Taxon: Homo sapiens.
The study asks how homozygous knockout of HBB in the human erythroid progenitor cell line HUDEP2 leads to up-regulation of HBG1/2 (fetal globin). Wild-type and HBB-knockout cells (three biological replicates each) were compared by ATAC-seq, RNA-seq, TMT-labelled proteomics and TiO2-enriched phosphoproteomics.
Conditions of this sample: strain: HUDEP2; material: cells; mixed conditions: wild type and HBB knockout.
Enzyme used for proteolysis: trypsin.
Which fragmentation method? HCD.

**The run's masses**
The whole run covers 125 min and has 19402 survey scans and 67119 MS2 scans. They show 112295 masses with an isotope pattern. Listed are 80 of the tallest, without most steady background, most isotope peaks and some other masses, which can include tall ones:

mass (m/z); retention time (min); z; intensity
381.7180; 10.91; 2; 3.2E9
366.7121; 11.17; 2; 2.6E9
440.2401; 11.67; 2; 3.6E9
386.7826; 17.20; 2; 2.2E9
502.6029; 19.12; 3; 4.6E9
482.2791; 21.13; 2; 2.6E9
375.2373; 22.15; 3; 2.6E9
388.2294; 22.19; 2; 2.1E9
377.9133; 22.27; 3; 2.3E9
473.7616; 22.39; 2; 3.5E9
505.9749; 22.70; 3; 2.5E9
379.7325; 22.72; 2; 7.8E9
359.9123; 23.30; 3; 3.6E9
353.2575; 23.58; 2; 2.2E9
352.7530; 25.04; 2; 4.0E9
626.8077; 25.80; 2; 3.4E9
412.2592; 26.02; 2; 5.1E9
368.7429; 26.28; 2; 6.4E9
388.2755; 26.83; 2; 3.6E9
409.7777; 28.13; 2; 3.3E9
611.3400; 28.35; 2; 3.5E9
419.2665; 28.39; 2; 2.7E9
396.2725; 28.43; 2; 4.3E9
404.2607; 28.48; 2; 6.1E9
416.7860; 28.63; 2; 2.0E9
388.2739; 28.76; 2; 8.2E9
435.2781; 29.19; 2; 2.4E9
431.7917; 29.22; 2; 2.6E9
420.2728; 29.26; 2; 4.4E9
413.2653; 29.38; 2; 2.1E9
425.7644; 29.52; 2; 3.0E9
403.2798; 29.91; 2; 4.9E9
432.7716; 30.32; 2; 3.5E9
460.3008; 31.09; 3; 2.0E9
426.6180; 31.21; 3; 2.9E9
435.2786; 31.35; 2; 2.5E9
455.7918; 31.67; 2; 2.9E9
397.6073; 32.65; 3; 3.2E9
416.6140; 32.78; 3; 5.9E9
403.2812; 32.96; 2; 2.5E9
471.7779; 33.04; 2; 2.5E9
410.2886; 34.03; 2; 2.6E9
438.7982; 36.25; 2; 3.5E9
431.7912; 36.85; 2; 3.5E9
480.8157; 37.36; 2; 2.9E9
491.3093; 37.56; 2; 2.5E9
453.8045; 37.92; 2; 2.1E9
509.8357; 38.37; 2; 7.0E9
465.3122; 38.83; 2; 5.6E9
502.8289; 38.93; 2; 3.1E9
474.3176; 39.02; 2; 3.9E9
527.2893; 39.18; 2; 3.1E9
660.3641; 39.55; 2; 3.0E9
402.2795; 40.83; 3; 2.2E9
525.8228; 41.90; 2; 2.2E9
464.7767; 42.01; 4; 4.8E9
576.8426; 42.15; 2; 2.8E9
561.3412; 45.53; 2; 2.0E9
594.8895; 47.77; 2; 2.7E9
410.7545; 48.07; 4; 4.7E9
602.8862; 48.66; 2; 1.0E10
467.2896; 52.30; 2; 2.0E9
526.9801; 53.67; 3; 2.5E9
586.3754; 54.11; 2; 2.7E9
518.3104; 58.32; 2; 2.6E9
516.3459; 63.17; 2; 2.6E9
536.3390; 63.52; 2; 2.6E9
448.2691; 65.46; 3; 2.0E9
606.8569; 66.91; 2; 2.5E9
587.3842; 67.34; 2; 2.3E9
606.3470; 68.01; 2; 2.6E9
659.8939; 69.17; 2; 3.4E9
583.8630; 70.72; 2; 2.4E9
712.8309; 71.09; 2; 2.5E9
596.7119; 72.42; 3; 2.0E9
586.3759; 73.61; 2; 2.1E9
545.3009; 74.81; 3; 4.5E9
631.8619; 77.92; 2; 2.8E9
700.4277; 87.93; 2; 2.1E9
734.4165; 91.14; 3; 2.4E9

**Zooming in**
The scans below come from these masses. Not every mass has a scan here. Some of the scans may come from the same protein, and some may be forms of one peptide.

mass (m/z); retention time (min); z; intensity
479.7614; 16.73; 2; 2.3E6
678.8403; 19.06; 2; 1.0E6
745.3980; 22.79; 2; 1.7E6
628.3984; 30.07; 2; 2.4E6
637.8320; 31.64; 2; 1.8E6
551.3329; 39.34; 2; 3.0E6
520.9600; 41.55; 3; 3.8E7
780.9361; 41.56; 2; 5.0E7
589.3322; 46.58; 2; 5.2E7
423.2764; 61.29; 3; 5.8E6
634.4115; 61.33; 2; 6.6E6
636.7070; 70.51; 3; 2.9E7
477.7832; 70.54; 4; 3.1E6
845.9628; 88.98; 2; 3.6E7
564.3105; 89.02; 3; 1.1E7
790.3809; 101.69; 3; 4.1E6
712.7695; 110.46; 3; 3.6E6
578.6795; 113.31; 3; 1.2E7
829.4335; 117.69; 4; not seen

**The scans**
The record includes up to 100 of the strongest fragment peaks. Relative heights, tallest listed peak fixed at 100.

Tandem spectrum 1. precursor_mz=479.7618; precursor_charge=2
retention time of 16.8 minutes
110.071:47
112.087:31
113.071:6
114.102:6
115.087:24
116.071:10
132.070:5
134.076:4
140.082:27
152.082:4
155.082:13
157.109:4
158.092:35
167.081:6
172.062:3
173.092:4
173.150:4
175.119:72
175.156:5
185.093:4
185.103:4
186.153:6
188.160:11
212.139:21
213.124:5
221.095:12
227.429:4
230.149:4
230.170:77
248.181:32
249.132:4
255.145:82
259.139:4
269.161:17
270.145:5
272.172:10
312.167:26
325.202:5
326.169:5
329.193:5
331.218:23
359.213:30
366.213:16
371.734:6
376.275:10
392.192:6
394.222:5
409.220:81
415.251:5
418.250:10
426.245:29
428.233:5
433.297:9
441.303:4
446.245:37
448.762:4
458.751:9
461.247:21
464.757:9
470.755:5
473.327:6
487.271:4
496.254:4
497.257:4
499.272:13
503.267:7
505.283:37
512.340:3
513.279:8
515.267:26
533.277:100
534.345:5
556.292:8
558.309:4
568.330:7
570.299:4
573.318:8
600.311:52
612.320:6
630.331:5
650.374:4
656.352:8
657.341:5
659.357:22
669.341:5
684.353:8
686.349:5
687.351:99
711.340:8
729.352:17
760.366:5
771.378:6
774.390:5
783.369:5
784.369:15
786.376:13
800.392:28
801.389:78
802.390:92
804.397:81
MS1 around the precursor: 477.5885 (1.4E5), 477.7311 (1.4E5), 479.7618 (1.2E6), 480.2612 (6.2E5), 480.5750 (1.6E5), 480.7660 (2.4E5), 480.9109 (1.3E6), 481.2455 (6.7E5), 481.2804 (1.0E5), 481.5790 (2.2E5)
Assignments: 175.119 y1 | 272.172 y2 | 329.193 y3 | 426.245 y4 | 513.279 y5 | 600.311 y6 | 359.213 b1 | 446.245 b2 | 533.277 b3 | 630.331 b4 | 687.351 b5 | 157.109 y1-18 | 158.092 y1-17 | 255.145 y2-17 | 312.167 y3-17 | 409.220 y4-17 | 496.254 y5-17 | 428.233 b2-18 | 515.267 b3-18 | 612.320 b4-18 | 669.341 b5-18 | 331.218 a1 | 418.250 a2 | 505.283 a3 | 659.357 a5 | 470.755 precursor-18^2 | 155.082 int. PG | 167.081 int. SP-18 | 185.093 int. SP | 112.087 imm. R-17 | 230.170 tag ion
Shortlist:
1. [TMT6plex]-ESSPGPR [0.99]

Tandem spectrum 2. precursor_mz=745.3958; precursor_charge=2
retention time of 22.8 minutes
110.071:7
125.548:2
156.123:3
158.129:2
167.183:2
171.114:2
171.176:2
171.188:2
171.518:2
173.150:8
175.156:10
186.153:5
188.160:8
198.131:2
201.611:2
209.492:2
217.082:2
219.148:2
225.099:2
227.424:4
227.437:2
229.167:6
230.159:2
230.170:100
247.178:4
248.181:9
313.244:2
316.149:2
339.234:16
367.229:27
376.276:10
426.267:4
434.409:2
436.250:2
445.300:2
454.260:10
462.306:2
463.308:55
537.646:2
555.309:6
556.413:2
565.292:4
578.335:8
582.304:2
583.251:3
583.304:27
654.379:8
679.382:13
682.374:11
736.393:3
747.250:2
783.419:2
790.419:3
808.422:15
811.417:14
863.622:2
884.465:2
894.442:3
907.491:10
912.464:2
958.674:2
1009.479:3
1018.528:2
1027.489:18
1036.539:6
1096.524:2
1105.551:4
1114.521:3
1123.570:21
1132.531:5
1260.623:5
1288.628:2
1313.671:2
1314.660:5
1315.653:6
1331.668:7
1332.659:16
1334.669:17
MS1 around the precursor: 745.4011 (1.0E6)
Assignments: 376.276 y1 | 463.308 y2 | 578.335 y3 | 679.382 y4 | 808.422 y5 | 907.491 y6 | 1036.539 y7 | 1123.570 y8 | 367.229 b1 | 454.260 b2 | 583.304 b3 | 682.374 b4 | 811.417 b5 | 912.464 b6 | 1027.489 b7 | 1114.521 b8 | 445.300 y2-18 | 790.419 y5-18 | 1018.528 y7-18 | 1105.551 y8-18 | 436.250 b2-18 | 565.292 b3-18 | 1009.479 b7-18 | 339.234 a1 | 426.267 a2 | 555.309 a3 | 654.379 a4 | 783.419 a5 | 884.465 a6 | 736.393 precursor-18^2 | 217.082 int. SE | 316.149 int. SEV | 110.071 imm. H | 230.170 tag ion
Shortlist:
1. [TMT6plex]-HSEVETDSK[TMT6plex] [0.90]

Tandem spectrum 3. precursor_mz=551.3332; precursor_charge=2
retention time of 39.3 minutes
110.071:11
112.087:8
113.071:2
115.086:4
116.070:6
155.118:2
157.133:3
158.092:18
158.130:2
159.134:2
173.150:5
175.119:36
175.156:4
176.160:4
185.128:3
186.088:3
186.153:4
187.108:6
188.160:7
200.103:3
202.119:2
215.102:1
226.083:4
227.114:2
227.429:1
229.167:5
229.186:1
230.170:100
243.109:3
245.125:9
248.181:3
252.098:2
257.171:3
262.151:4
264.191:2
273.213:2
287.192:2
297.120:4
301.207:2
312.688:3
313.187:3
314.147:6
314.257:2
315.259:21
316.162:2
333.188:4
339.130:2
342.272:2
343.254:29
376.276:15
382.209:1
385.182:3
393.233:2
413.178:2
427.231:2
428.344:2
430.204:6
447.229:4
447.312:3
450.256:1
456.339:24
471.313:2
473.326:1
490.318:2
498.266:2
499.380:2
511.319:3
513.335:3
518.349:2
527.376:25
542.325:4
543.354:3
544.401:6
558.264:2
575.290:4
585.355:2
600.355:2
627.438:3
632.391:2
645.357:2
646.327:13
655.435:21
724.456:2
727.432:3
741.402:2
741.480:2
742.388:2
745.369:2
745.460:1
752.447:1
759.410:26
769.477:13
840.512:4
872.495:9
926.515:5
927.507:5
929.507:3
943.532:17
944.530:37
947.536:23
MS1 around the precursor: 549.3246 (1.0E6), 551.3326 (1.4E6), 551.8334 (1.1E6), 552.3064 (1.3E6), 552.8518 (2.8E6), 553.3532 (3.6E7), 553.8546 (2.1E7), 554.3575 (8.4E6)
Assignments: 175.119 y1 | 262.151 y2 | 333.188 y3 | 447.229 y4 | 575.290 y5 | 646.327 y6 | 759.410 y7 | 343.254 b1 | 456.339 b2 | 527.376 b3 | 655.435 b4 | 769.477 b5 | 840.512 b6 | 158.092 y1-17 | 245.125 y2-17 | 316.162 y3-17 | 430.204 y4-17 | 558.264 y5-17 | 741.402 y7-18 | 742.388 y7-17 | 752.447 b5-17 | 315.259 a1 | 428.344 a2 | 499.380 a3 | 627.438 a4 | 741.480 a5 | 542.325 precursor-18^2 | 157.133 int. LA-28 | 185.128 int. LA | 186.088 int. NA | 200.103 int. AQ | 243.109 int. QN | 313.187 int. LAQ | 314.147 int. AQN | 385.182 int. AQNA | 427.231 int. LAQN | 112.087 imm. R-17 | 230.170 tag ion
Shortlist:
1. [TMT6plex]-ILAQNASR [0.99]

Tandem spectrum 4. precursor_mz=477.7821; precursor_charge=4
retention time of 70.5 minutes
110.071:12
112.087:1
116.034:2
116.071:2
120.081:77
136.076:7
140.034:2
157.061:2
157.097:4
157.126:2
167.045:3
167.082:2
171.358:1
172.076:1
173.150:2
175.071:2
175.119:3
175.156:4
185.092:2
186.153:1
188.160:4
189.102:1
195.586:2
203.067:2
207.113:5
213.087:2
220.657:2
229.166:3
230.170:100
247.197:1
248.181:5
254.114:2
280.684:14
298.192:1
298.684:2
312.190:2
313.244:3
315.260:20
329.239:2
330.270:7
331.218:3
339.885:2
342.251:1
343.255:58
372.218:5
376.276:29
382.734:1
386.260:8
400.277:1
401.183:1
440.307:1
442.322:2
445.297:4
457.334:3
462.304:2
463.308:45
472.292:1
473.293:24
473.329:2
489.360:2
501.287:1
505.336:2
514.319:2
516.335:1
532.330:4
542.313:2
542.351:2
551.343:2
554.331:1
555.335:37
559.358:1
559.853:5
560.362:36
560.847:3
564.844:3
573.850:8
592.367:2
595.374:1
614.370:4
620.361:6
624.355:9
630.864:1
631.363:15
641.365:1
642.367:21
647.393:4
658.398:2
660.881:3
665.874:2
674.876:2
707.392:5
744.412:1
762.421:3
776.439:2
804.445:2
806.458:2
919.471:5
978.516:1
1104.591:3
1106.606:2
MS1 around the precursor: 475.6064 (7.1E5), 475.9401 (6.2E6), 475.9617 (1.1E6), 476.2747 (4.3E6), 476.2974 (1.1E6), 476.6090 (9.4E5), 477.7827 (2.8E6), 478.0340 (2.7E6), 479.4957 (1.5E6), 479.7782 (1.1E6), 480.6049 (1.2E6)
Assignments: 376.276 y1 | 463.308 y2 | 560.362 y3 | 280.684 y3^2 | 647.393 y4 | 762.421 y5 | 343.255 b1 | 440.307 b2 | 555.335 b3 | 642.367 b4 | 573.850 b6^2 | 631.363 b7^2 | 674.876 b8^2 | 445.297 y2-18 | 542.351 y3-18 | 744.412 y5-18 | 551.343 y6-18^2 | 624.355 b4-18 | 564.844 b6-18^2 | 665.874 b8-18^2 | 315.260 a1 | 614.370 a4 | 157.097 int. SP-28 | 167.082 int. SP-18 | 175.071 int. DS-28 | 185.092 int. SP | 203.067 int. DS | 213.087 int. PD | 473.293 int. K[TMT6plex]D | 505.336 int. FK[TMT6plex] | 592.367 int. SFK[TMT6plex] | 620.361 int. FK[TMT6plex]D | 707.392 int. DSFK[TMT6plex] | 804.445 int. PDSFK[TMT6plex] | 919.471 int. PDSFK[TMT6plex]D | 120.081 imm. F | 230.170 tag ion
Shortlist:
1. [TMT6plex]-LPDSFK[TMT6plex]DSPSK[TMT6plex] [0.99]

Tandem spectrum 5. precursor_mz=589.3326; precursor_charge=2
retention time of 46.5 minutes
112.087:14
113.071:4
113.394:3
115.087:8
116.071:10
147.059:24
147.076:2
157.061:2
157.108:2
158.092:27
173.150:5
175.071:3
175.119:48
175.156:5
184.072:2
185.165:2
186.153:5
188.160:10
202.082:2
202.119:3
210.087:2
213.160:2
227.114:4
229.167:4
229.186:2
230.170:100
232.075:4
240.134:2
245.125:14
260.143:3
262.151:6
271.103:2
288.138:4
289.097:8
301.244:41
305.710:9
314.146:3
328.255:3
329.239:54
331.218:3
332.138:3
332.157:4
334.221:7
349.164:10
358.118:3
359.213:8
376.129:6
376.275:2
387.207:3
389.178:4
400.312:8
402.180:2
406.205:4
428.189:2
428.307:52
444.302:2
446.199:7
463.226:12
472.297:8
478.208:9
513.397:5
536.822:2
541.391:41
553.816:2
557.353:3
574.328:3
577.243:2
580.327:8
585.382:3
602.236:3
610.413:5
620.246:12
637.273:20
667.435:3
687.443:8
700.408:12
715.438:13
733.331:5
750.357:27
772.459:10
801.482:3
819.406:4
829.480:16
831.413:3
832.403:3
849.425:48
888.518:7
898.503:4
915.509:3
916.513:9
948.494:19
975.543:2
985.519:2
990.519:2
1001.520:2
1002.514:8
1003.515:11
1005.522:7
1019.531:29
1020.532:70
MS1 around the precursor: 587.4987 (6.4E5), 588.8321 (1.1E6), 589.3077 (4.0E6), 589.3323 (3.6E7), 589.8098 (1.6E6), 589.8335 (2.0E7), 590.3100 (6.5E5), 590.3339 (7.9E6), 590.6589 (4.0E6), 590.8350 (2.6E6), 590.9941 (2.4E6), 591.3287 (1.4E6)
Assignments: 175.119 y1 | 262.151 y2 | 406.205 y4 | 463.226 y5 | 637.273 y6 | 750.357 y7 | 849.425 y8 | 329.239 b1 | 428.307 b2 | 541.391 b3 | 715.438 b4 | 772.459 b5 | 829.480 b6 | 916.513 b7 | 157.108 y1-18 | 158.092 y1-17 | 245.125 y2-17 | 332.157 y3-17 | 389.178 y4-17 | 446.199 y5-17 | 620.246 y6-17 | 733.331 y7-17 | 831.413 y8-18 | 832.403 y8-17 | 898.503 b7-18 | 301.244 a1 | 400.312 a2 | 513.397 a3 | 687.443 a4 | 801.482 a6 | 888.518 a7 | 580.327 precursor-18^2 | 147.076 int. SS-28 | 157.061 int. SS-18 | 175.071 int. SS | 184.072 int. GGS-18 | 185.165 int. VL-28 | 202.082 int. GGS | 213.160 int. VL | 232.075 int. C[+71.0371]G | 260.143 int. LC[+71.0371]-28 | 288.138 int. LC[+71.0371] | 289.097 int. C[+71.0371]GG | 376.129 int. C[+71.0371]GGS | 387.207 int. VLC[+71.0371] | 402.180 int. LC[+71.0371]GG | 112.087 imm. R-17 | 230.170 tag ion
Shortlist:
1. [+229.1629]-VVLC[+71.0371]GGSSR [0.90]

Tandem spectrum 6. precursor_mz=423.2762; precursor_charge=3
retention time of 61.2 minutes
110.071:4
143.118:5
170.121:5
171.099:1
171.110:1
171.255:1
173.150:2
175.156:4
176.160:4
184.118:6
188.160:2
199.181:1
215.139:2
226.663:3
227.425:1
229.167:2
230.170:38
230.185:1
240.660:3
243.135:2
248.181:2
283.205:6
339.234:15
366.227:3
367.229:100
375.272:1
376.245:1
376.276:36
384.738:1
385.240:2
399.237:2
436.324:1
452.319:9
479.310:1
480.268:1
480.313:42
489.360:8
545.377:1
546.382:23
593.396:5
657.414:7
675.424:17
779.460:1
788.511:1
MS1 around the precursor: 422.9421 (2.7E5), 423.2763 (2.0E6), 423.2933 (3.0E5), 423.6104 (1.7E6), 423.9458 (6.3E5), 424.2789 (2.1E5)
Assignments: 376.276 y1 | 489.360 y2 | 546.382 y3 | 675.424 y4 | 788.511 y5 | 367.229 b1 | 184.118 b1^2 | 480.313 b2 | 240.660 b2^2 | 593.396 b3 | 779.460 b5 | 657.414 y4-18 | 339.234 a1 | 452.319 a2 | 215.139 int. IE-28 | 243.135 int. IE | 110.071 imm. H | 230.170 tag ion
Shortlist:
1. [TMT6plex]-HIIEGLK[TMT6plex] [0.99]

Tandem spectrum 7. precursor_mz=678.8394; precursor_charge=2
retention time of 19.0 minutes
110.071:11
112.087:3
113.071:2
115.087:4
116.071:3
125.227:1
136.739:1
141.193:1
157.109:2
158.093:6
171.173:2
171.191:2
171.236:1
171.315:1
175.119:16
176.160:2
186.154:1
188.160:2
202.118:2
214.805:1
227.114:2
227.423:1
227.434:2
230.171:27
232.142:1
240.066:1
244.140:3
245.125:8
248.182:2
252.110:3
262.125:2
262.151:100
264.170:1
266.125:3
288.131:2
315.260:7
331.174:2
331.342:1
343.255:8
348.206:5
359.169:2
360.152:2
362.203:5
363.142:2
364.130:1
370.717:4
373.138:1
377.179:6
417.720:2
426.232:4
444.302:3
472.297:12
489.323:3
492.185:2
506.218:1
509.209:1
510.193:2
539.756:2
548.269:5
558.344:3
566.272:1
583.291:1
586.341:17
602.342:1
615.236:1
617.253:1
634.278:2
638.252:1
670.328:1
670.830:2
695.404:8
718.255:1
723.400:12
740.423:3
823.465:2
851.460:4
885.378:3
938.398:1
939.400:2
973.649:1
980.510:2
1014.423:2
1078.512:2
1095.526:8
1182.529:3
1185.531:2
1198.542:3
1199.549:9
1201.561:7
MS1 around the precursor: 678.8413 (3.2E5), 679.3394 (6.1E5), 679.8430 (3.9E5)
Assignments: 175.119 y1 | 262.151 y2 | 377.179 y3 | 506.218 y4 | 634.278 y5 | 885.378 y7 | 1014.423 y8 | 343.255 b1 | 472.297 b2 | 586.341 b3 | 723.400 b4 | 362.203 b4^2 | 851.460 b5 | 426.232 b5^2 | 980.510 b6 | 1095.526 b7 | 548.269 b7^2 | 157.109 y1-18 | 158.093 y1-17 | 244.140 y2-18 | 245.125 y2-17 | 359.169 y3-18 | 360.152 y3-17 | 617.253 y5-17 | 417.720 b5-17^2 | 1078.512 b7-17 | 539.756 b7-17^2 | 315.260 a1 | 444.302 a2 | 558.344 a3 | 695.404 a4 | 823.465 a5 | 670.328 precursor-17^2 | 252.110 int. NH | 266.125 int. HQ | 373.138 int. QEN[Deamidated] | 509.209 int. ENHQ | 510.193 int. HQEN[Deamidated] | 110.071 imm. H | 112.087 imm. R-17 | 230.171 tag ion | 670.830 precursor-17^2+i
Shortlist:
1. [TMT6plex]-LENHQEN[Deamidated]SR [0.99]

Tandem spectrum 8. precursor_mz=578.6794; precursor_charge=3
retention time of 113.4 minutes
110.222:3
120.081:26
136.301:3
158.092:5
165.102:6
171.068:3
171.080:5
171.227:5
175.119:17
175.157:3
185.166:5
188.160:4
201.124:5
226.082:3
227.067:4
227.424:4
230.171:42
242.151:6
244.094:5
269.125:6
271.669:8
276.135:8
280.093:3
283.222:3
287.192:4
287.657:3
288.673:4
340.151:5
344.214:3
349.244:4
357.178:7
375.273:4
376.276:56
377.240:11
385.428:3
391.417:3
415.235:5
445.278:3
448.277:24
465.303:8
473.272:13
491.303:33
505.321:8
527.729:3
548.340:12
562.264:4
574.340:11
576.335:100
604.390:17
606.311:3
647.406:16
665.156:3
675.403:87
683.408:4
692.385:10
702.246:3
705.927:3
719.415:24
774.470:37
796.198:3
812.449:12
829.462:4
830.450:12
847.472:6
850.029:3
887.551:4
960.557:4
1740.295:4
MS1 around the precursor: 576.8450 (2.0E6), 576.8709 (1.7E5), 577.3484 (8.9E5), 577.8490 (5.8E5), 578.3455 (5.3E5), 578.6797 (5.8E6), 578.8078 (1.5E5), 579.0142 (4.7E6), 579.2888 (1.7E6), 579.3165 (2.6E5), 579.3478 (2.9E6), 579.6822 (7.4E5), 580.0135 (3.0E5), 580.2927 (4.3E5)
Assignments: 376.276 y1 | 491.303 y2 | 604.390 y3 | 719.415 y4 | 847.472 y5 | 960.557 y6 | 377.240 b1 | 448.277 b2 | 576.335 b3 | 675.403 b4 | 774.470 b5 | 887.551 b6 | 829.462 y5-18 | 830.450 y5-17 | 415.235 y5-18^2 | 349.244 a1 | 548.340 a3 | 647.406 a4 | 242.151 int. LQ | 244.094 int. QD | 357.178 int. LQD | 120.081 imm. F | 230.171 tag ion
Shortlist:
1. [TMT6plex]-FAQVVLQDLDK[TMT6plex] [0.99]

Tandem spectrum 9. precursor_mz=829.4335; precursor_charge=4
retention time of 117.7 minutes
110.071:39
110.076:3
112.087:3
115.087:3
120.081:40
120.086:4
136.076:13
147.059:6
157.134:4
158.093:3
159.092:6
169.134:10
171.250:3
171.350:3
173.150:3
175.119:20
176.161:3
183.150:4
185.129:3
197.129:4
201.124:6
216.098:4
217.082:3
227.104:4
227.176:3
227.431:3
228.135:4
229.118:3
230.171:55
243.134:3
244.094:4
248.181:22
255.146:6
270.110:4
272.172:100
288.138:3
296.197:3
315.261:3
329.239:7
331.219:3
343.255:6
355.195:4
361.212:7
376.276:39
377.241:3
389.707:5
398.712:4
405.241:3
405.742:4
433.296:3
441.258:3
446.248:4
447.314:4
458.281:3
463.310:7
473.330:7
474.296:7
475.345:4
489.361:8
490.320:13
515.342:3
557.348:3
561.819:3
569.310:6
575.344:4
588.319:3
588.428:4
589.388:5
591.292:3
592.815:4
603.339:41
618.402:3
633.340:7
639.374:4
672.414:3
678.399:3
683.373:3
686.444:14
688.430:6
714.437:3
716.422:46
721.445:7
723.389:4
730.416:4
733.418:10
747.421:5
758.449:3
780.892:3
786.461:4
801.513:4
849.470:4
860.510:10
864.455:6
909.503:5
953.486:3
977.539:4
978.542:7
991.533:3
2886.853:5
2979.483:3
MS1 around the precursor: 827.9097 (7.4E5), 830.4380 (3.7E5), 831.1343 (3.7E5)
Assignments: 376.276 y1 | 490.320 y2 | 589.388 y3 | 686.444 y4 | 329.239 b1 | 355.195 b4^2 | 398.712 b5^2 | 909.503 b6 | 569.310 b8^2 | 633.340 b9^2 | 389.707 b5-18^2 | 446.248 b6-18^2 | 110.071 imm. H | 120.081 imm. F | 159.092 imm. W | 230.171 tag ion
Shortlist:
1. [TMT6plex]-VHNESILDQVWNIFSEASNSEPVNK[TMT6plex] [0.90]

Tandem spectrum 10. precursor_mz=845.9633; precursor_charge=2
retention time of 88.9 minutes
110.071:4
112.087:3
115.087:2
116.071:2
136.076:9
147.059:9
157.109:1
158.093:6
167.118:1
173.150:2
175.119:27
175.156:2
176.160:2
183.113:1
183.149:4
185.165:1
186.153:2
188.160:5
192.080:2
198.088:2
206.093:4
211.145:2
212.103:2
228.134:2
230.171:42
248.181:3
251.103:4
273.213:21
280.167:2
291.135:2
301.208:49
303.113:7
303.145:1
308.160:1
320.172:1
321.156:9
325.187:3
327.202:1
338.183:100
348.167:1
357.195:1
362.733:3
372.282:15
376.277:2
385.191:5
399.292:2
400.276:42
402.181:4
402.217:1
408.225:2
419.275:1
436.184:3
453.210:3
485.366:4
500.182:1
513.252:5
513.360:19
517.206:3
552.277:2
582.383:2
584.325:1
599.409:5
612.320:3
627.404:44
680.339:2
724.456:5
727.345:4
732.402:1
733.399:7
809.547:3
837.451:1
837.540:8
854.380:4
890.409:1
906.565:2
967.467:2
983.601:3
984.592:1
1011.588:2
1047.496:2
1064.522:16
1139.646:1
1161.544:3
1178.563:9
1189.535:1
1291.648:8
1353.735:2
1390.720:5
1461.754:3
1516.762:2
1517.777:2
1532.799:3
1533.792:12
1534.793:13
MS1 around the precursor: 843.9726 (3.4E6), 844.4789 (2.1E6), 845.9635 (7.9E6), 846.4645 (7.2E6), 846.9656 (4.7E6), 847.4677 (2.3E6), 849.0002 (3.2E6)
Assignments: 175.119 y1 | 338.183 y2 | 453.210 y3 | 552.277 y4 | 680.339 y5 | 854.380 y6 | 967.467 y7 | 1064.522 y8 | 1178.563 y9 | 1291.648 y10 | 1390.720 y11 | 301.208 b1 | 400.276 b2 | 513.360 b3 | 627.404 b4 | 724.456 b5 | 837.540 b6 | 1011.588 b7 | 1139.646 b8 | 1353.735 b10 | 157.109 y1-18 | 158.093 y1-17 | 320.172 y2-18 | 321.156 y2-17 | 436.184 y3-17 | 1047.496 y8-17 | 1161.544 y9-17 | 273.213 a1 | 372.282 a2 | 485.366 a3 | 599.409 a4 | 809.547 a6 | 837.451 precursor-17^2 | 183.149 int. PL-28 | 211.145 int. PL | 212.103 int. NP | 228.134 int. LN | 303.113 int. C[+71.0371]Q | 325.187 int. LNP | 327.202 int. VLN | 385.191 int. PLC[+71.0371] | 402.181 int. C[+71.0371]QV | 513.252 int. PLC[+71.0371]Q | 517.206 int. C[+71.0371]QVD | 612.320 int. PLC[+71.0371]QV | 727.345 int. PLC[+71.0371]QVD | 112.087 imm. R-17 | 136.076 imm. Y | 230.171 tag ion
Shortlist:
1. [+229.1629]-AVLNPLC[+71.0371]QVDYR [0.90]

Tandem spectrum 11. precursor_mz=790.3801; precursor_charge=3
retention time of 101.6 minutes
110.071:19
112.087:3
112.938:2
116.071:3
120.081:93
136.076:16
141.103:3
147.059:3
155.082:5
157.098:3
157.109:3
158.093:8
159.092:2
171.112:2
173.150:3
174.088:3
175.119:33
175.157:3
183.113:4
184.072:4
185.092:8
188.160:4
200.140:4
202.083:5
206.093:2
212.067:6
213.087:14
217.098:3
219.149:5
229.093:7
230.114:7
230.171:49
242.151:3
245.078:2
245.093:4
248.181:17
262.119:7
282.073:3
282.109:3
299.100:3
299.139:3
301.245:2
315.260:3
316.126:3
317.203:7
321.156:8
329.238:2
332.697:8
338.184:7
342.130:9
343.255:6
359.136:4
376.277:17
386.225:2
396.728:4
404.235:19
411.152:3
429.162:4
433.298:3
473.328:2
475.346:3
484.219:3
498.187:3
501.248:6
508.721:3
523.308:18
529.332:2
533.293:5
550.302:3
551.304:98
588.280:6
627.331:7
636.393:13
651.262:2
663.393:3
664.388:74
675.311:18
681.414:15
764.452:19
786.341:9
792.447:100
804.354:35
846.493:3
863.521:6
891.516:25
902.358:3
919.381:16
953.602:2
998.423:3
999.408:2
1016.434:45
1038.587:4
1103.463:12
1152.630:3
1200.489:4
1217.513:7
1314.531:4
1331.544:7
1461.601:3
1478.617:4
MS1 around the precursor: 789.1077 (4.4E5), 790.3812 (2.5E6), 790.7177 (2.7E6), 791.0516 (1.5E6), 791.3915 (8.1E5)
Assignments: 175.119 y1 | 338.184 y2 | 501.248 y3 | 588.280 y4 | 675.311 y5 | 804.354 y6 | 919.381 y7 | 1016.434 y8 | 508.721 y8^2 | 1103.463 y9 | 1217.513 y10 | 1331.544 y11 | 1478.617 y12 | 317.203 b1 | 404.235 b2 | 551.304 b3 | 664.388 b4 | 792.447 b5 | 891.516 b6 | 1038.587 b7 | 1152.630 b8 | 157.109 y1-18 | 158.093 y1-17 | 321.156 y2-17 | 484.219 y3-17 | 786.341 y6-18 | 902.358 y7-17 | 998.423 y8-18 | 999.408 y8-17 | 1200.489 y10-17 | 1314.531 y11-17 | 1461.601 y12-17 | 386.225 b2-18 | 533.293 b3-18 | 523.308 a3 | 636.393 a4 | 764.452 a5 | 863.521 a6 | 157.098 int. SP-28 | 174.088 int. NS-28 | 184.072 int. NS-18 | 185.092 int. SP | 202.083 int. NS | 213.087 int. PD | 229.093 int. NN | 242.151 int. LQ | 245.078 int. DE | 262.119 int. FN | 316.126 int. NNS | 342.130 int. PDE | 429.162 int. SPDE | 112.087 imm. R-17 | 120.081 imm. F | 136.076 imm. Y | 230.171 tag ion
Shortlist:
1. [TMT6plex]-SSFLQVFNNSPDESSYYR [0.99]

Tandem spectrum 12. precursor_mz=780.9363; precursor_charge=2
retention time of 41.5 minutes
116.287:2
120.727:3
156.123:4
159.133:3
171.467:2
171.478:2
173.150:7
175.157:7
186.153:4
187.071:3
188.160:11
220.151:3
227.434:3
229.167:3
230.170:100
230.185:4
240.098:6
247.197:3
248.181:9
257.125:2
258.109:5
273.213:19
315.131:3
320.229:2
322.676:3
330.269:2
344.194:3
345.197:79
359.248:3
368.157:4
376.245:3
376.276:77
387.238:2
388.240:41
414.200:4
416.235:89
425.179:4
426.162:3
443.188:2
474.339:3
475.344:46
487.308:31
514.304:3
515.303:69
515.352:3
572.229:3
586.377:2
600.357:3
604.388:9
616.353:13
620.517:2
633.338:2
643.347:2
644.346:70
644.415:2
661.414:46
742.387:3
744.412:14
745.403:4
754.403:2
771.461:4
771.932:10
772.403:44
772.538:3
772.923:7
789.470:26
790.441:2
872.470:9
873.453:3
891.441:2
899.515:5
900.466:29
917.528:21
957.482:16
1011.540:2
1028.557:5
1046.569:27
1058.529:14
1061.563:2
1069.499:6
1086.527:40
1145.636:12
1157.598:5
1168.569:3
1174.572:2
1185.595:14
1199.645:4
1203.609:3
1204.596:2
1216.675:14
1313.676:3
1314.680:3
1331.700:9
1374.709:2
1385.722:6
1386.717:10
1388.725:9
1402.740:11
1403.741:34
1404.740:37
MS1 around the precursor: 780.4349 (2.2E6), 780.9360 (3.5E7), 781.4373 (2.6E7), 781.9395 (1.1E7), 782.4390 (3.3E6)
Assignments: 376.276 y1 | 475.344 y2 | 604.388 y3 | 661.414 y4 | 789.470 y5 | 917.528 y6 | 1046.569 y7 | 1145.636 y8 | 1216.675 y9 | 345.197 b1 | 416.235 b2 | 515.303 b3 | 644.346 b4 | 772.403 b5 | 900.466 b6 | 957.482 b7 | 1086.527 b8 | 1185.595 b9 | 359.248 y1-17 | 586.377 y3-18 | 771.461 y5-18 | 899.515 y6-18 | 1028.557 y7-18 | 1199.645 y9-17 | 1069.499 b8-17 | 1168.569 b9-17 | 388.240 a2 | 487.308 a3 | 616.353 a4 | 744.412 a5 | 872.470 a6 | 1058.529 a8 | 1157.598 a9 | 771.932 precursor-18^2 | 187.071 int. GE | 240.098 int. EQ-18 | 257.125 int. QQ | 258.109 int. EQ | 315.131 int. QGE | 414.200 int. QGEV | 443.188 int. EQQG | 230.170 tag ion
Shortlist:
1. [TMT6plex]-DAVEQQGEVK[TMT6plex] [0.99]

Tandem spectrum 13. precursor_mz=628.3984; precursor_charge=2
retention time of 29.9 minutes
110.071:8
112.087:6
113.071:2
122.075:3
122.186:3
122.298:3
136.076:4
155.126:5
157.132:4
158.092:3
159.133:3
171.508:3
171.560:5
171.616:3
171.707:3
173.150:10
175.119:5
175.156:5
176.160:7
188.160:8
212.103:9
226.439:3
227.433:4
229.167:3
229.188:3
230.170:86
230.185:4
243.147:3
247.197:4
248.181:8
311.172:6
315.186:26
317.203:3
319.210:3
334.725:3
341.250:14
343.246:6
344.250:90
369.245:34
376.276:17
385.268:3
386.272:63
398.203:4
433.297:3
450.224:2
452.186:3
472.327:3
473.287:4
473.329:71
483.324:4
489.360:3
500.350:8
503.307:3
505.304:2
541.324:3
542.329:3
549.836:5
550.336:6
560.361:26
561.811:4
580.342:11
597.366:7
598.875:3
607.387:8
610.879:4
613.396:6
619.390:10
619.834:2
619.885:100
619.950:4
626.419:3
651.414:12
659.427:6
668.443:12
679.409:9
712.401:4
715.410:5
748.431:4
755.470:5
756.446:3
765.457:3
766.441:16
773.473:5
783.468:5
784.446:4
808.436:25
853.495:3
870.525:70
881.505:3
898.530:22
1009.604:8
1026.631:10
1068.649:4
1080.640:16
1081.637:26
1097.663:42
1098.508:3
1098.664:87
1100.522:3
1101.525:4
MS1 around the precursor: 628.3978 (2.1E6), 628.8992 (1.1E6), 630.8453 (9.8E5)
Assignments: 376.276 y1 | 473.329 y2 | 560.361 y3 | 659.427 y4 | 773.473 y5 | 870.525 y6 | 386.272 b1 | 483.324 b2 | 597.366 b3 | 783.468 b5 | 756.446 y5-17 | 853.495 y6-17 | 580.342 b3-17 | 679.409 b4-17 | 765.457 b5-18 | 766.441 b5-17 | 755.470 a5 | 619.390 precursor-18^2 | 619.885 precursor-17^2 | 311.172 int. PNV | 398.203 int. PNVS | 112.087 imm. R-17 | 230.170 tag ion
Shortlist:
1. [TMT6plex]-RPNVSPK[TMT6plex] [0.99]

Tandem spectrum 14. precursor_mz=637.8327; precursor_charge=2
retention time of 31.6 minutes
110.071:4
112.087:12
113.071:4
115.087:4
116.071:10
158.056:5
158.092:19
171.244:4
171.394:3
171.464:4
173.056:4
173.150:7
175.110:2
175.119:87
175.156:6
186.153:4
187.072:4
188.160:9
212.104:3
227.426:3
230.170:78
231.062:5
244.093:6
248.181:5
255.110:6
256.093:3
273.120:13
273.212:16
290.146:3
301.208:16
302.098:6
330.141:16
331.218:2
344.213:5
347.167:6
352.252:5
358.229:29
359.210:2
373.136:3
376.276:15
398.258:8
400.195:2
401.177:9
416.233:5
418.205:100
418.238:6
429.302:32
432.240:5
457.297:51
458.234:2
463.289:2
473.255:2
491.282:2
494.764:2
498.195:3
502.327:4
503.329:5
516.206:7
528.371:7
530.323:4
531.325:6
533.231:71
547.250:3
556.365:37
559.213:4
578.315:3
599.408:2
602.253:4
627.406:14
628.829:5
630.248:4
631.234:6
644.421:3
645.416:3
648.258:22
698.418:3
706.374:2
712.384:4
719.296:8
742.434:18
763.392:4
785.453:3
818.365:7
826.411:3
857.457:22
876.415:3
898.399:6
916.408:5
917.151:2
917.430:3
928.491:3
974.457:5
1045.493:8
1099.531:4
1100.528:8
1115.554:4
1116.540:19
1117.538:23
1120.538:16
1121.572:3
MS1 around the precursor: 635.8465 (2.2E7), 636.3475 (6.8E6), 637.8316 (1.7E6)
Assignments: 175.119 y1 | 290.146 y2 | 347.167 y3 | 418.205 y4 | 533.231 y5 | 648.258 y6 | 719.296 y7 | 818.365 y8 | 917.430 y9 | 974.457 y10 | 301.208 b1 | 358.229 b2 | 457.297 b3 | 556.365 b4 | 627.406 b5 | 742.434 b6 | 857.457 b7 | 928.491 b8 | 158.092 y1-17 | 273.120 y2-17 | 330.141 y3-17 | 400.195 y4-18 | 401.177 y4-17 | 516.206 y5-17 | 630.248 y6-18 | 631.234 y6-17 | 273.212 a1 | 429.302 a3 | 528.371 a4 | 599.408 a5 | 628.829 precursor-18^2 | 173.056 int. GD | 187.072 int. AN[Deamidated] | 231.062 int. N[Deamidated]D | 244.093 int. DAG | 302.098 int. AN[Deamidated]D | 373.136 int. AN[Deamidated]DA | 112.087 imm. R-17 | 230.170 tag ion
Shortlist:
1. [TMT6plex]-AGVVAN[Deamidated]DAGDR [0.99]

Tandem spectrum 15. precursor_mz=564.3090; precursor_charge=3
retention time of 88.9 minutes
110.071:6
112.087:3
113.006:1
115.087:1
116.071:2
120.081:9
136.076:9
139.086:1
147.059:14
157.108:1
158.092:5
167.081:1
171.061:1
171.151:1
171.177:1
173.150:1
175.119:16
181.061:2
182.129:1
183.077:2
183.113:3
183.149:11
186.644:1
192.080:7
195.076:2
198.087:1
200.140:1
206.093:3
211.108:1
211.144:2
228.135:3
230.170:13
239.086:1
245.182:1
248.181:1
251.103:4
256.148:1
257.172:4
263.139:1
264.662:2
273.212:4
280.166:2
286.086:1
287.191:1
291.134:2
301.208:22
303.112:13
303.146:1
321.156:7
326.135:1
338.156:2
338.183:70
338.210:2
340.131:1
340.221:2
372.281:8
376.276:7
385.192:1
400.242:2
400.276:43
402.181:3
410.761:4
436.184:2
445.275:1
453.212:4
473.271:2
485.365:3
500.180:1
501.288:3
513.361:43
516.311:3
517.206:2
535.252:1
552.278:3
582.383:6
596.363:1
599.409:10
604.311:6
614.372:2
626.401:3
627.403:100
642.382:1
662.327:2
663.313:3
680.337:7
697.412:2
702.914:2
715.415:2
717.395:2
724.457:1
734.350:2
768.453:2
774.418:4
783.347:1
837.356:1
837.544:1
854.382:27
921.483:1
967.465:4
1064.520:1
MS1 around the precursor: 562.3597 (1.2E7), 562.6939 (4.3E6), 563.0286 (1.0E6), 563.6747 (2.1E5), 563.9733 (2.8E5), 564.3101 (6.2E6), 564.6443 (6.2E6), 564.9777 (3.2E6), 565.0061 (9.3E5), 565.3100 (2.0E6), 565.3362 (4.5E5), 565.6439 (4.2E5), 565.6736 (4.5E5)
Same neutral mass as scan 10, in a different charge state and at about the same time. The peaks in common include that scan's y1, y2, y3, y4, y5, y6, y7 and y8.
Assignments: 175.119 y1 | 338.183 y2 | 453.212 y3 | 552.278 y4 | 680.337 y5 | 854.382 y6 | 967.465 y7 | 1064.520 y8 | 301.208 b1 | 400.276 b2 | 513.361 b3 | 627.403 b4 | 724.457 b5 | 837.544 b6 | 157.108 y1-18 | 158.092 y1-17 | 321.156 y2-17 | 436.184 y3-17 | 535.252 y4-17 | 662.327 y5-18 | 663.313 y5-17 | 837.356 y6-17 | 273.212 a1 | 372.281 a2 | 485.365 a3 | 599.409 a4 | 183.149 int. PL-28 | 200.140 int. LN-28 | 211.144 int. PL | 228.135 int. LN | 303.112 int. C[+71.0371]Q | 385.192 int. PLC[+71.0371] | 402.181 int. C[+71.0371]QV | 517.206 int. C[+71.0371]QVD | 112.087 imm. R-17 | 136.076 imm. Y | 230.170 tag ion
Shortlist:
1. [+229.1629]-AVLNPLC[+71.0371]QVDYR [0.90]

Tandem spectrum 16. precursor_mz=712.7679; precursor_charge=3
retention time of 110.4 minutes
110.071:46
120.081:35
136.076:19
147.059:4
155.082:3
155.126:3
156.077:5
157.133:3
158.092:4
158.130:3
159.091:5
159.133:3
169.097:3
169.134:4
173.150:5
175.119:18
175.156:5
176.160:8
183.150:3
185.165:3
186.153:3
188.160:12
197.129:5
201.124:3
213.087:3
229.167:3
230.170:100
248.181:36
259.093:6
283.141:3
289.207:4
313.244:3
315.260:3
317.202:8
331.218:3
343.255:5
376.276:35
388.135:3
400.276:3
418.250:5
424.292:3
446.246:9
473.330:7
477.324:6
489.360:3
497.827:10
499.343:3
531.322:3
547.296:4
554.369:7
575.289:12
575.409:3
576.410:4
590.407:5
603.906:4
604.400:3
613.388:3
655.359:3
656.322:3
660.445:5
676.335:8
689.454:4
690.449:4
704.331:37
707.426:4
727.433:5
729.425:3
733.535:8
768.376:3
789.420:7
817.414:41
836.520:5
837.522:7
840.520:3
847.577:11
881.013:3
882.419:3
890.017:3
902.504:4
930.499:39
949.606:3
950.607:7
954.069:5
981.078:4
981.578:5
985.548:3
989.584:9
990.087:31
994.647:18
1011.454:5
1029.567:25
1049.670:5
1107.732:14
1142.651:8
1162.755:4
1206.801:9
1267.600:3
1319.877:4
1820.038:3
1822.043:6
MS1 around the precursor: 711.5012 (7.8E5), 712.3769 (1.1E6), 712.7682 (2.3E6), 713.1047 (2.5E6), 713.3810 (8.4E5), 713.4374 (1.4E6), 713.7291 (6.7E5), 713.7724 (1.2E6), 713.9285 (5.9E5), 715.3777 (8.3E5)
Assignments: 376.276 y1 | 733.535 y2 | 847.577 y3 | 424.292 y3^2 | 994.647 y4 | 497.827 y4^2 | 1107.732 y5 | 554.369 y5^2 | 1206.801 y6 | 603.906 y6^2 | 1319.877 y7 | 660.445 y7^2 | 317.202 b1 | 446.246 b2 | 575.289 b3 | 704.331 b4 | 817.414 b5 | 930.499 b6 | 1029.567 b7 | 1142.651 b8 | 881.013 b11^2 | 837.522 y10-17^2 | 289.207 a1 | 418.250 a2 | 547.296 a3 | 676.335 a4 | 789.420 a5 | 902.504 a6 | 259.093 int. EE | 388.135 int. EEE | 120.081 imm. F | 230.170 tag ion
Shortlist:
1. [TMT6plex]-SEEELLVIFNK[TMT6plex]K[TMT6plex] [0.99]

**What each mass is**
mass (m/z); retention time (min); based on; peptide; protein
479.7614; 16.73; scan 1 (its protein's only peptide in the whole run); [TMT6plex]-ESSPGPR; ARHGAP6 (rests on one peptide)
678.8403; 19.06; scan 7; [TMT6plex]-LENHQEN[Deamidated]SR; LYAR
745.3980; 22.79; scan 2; [TMT6plex]-HSEVETDSK[TMT6plex]; LYAR
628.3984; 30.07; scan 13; [TMT6plex]-RPNVSPK[TMT6plex]; LYAR
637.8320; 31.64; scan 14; [TMT6plex]-AGVVAN[Deamidated]DAGDR; HSPA14
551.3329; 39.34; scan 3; [TMT6plex]-ILAQNASR; PLCB3
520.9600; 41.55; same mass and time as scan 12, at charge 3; [TMT6plex]-DAVEQQGEVK[TMT6plex]; LYAR
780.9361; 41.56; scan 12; [TMT6plex]-DAVEQQGEVK[TMT6plex]; LYAR
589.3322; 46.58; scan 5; [+229.1629]-VVLC[+71.0371]GGSSR; HSPA14
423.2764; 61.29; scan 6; [TMT6plex]-HIIEGLK[TMT6plex]; KCNAB2 (or a close relative)
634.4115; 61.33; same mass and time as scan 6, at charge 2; [TMT6plex]-HIIEGLK[TMT6plex]; KCNAB2 (or a close relative)
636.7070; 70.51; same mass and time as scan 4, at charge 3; [TMT6plex]-LPDSFK[TMT6plex]DSPSK[TMT6plex]; STOM
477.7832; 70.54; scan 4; [TMT6plex]-LPDSFK[TMT6plex]DSPSK[TMT6plex]; STOM
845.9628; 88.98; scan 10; [+229.1629]-AVLNPLC[+71.0371]QVDYR; SEC23A (or a close relative)
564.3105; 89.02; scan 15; [+229.1629]-AVLNPLC[+71.0371]QVDYR; SEC23A (or a close relative)
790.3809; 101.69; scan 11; [TMT6plex]-SSFLQVFNNSPDESSYYR; SEC23A
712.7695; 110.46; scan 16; [TMT6plex]-SEEELLVIFNK[TMT6plex]K[TMT6plex]; LYAR
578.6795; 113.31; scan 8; [TMT6plex]-FAQVVLQDLDK[TMT6plex]; HSPA14
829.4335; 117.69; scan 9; [TMT6plex]-VHNESILDQVWNIFSEASNSEPVNK[TMT6plex]; LYAR

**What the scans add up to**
- Scans 2, 7, 9, 12, 13 and 16: 6 peptides of Cell growth-regulating nucleolar protein (LYAR, Q9NX58). These scans cover residues 87-93, 124-148, 176-185, 208-216, 275-283 and 350-361 of its 379 residues.
- Scans 5, 8 and 14: 3 peptides of Heat shock 70 kDa protein 14 (HSPA14, Q0VDF9). These scans cover residues 23-33, 332-340 and 458-468 of its 509 residues.
- Scans 10, 11 and 15: 2 peptides of Protein transport protein Sec23A (SEC23A, Q15436). These scans cover residues 68-79 and 587-604 of its 765 residues. 1 of the peptides could also come from a close relative.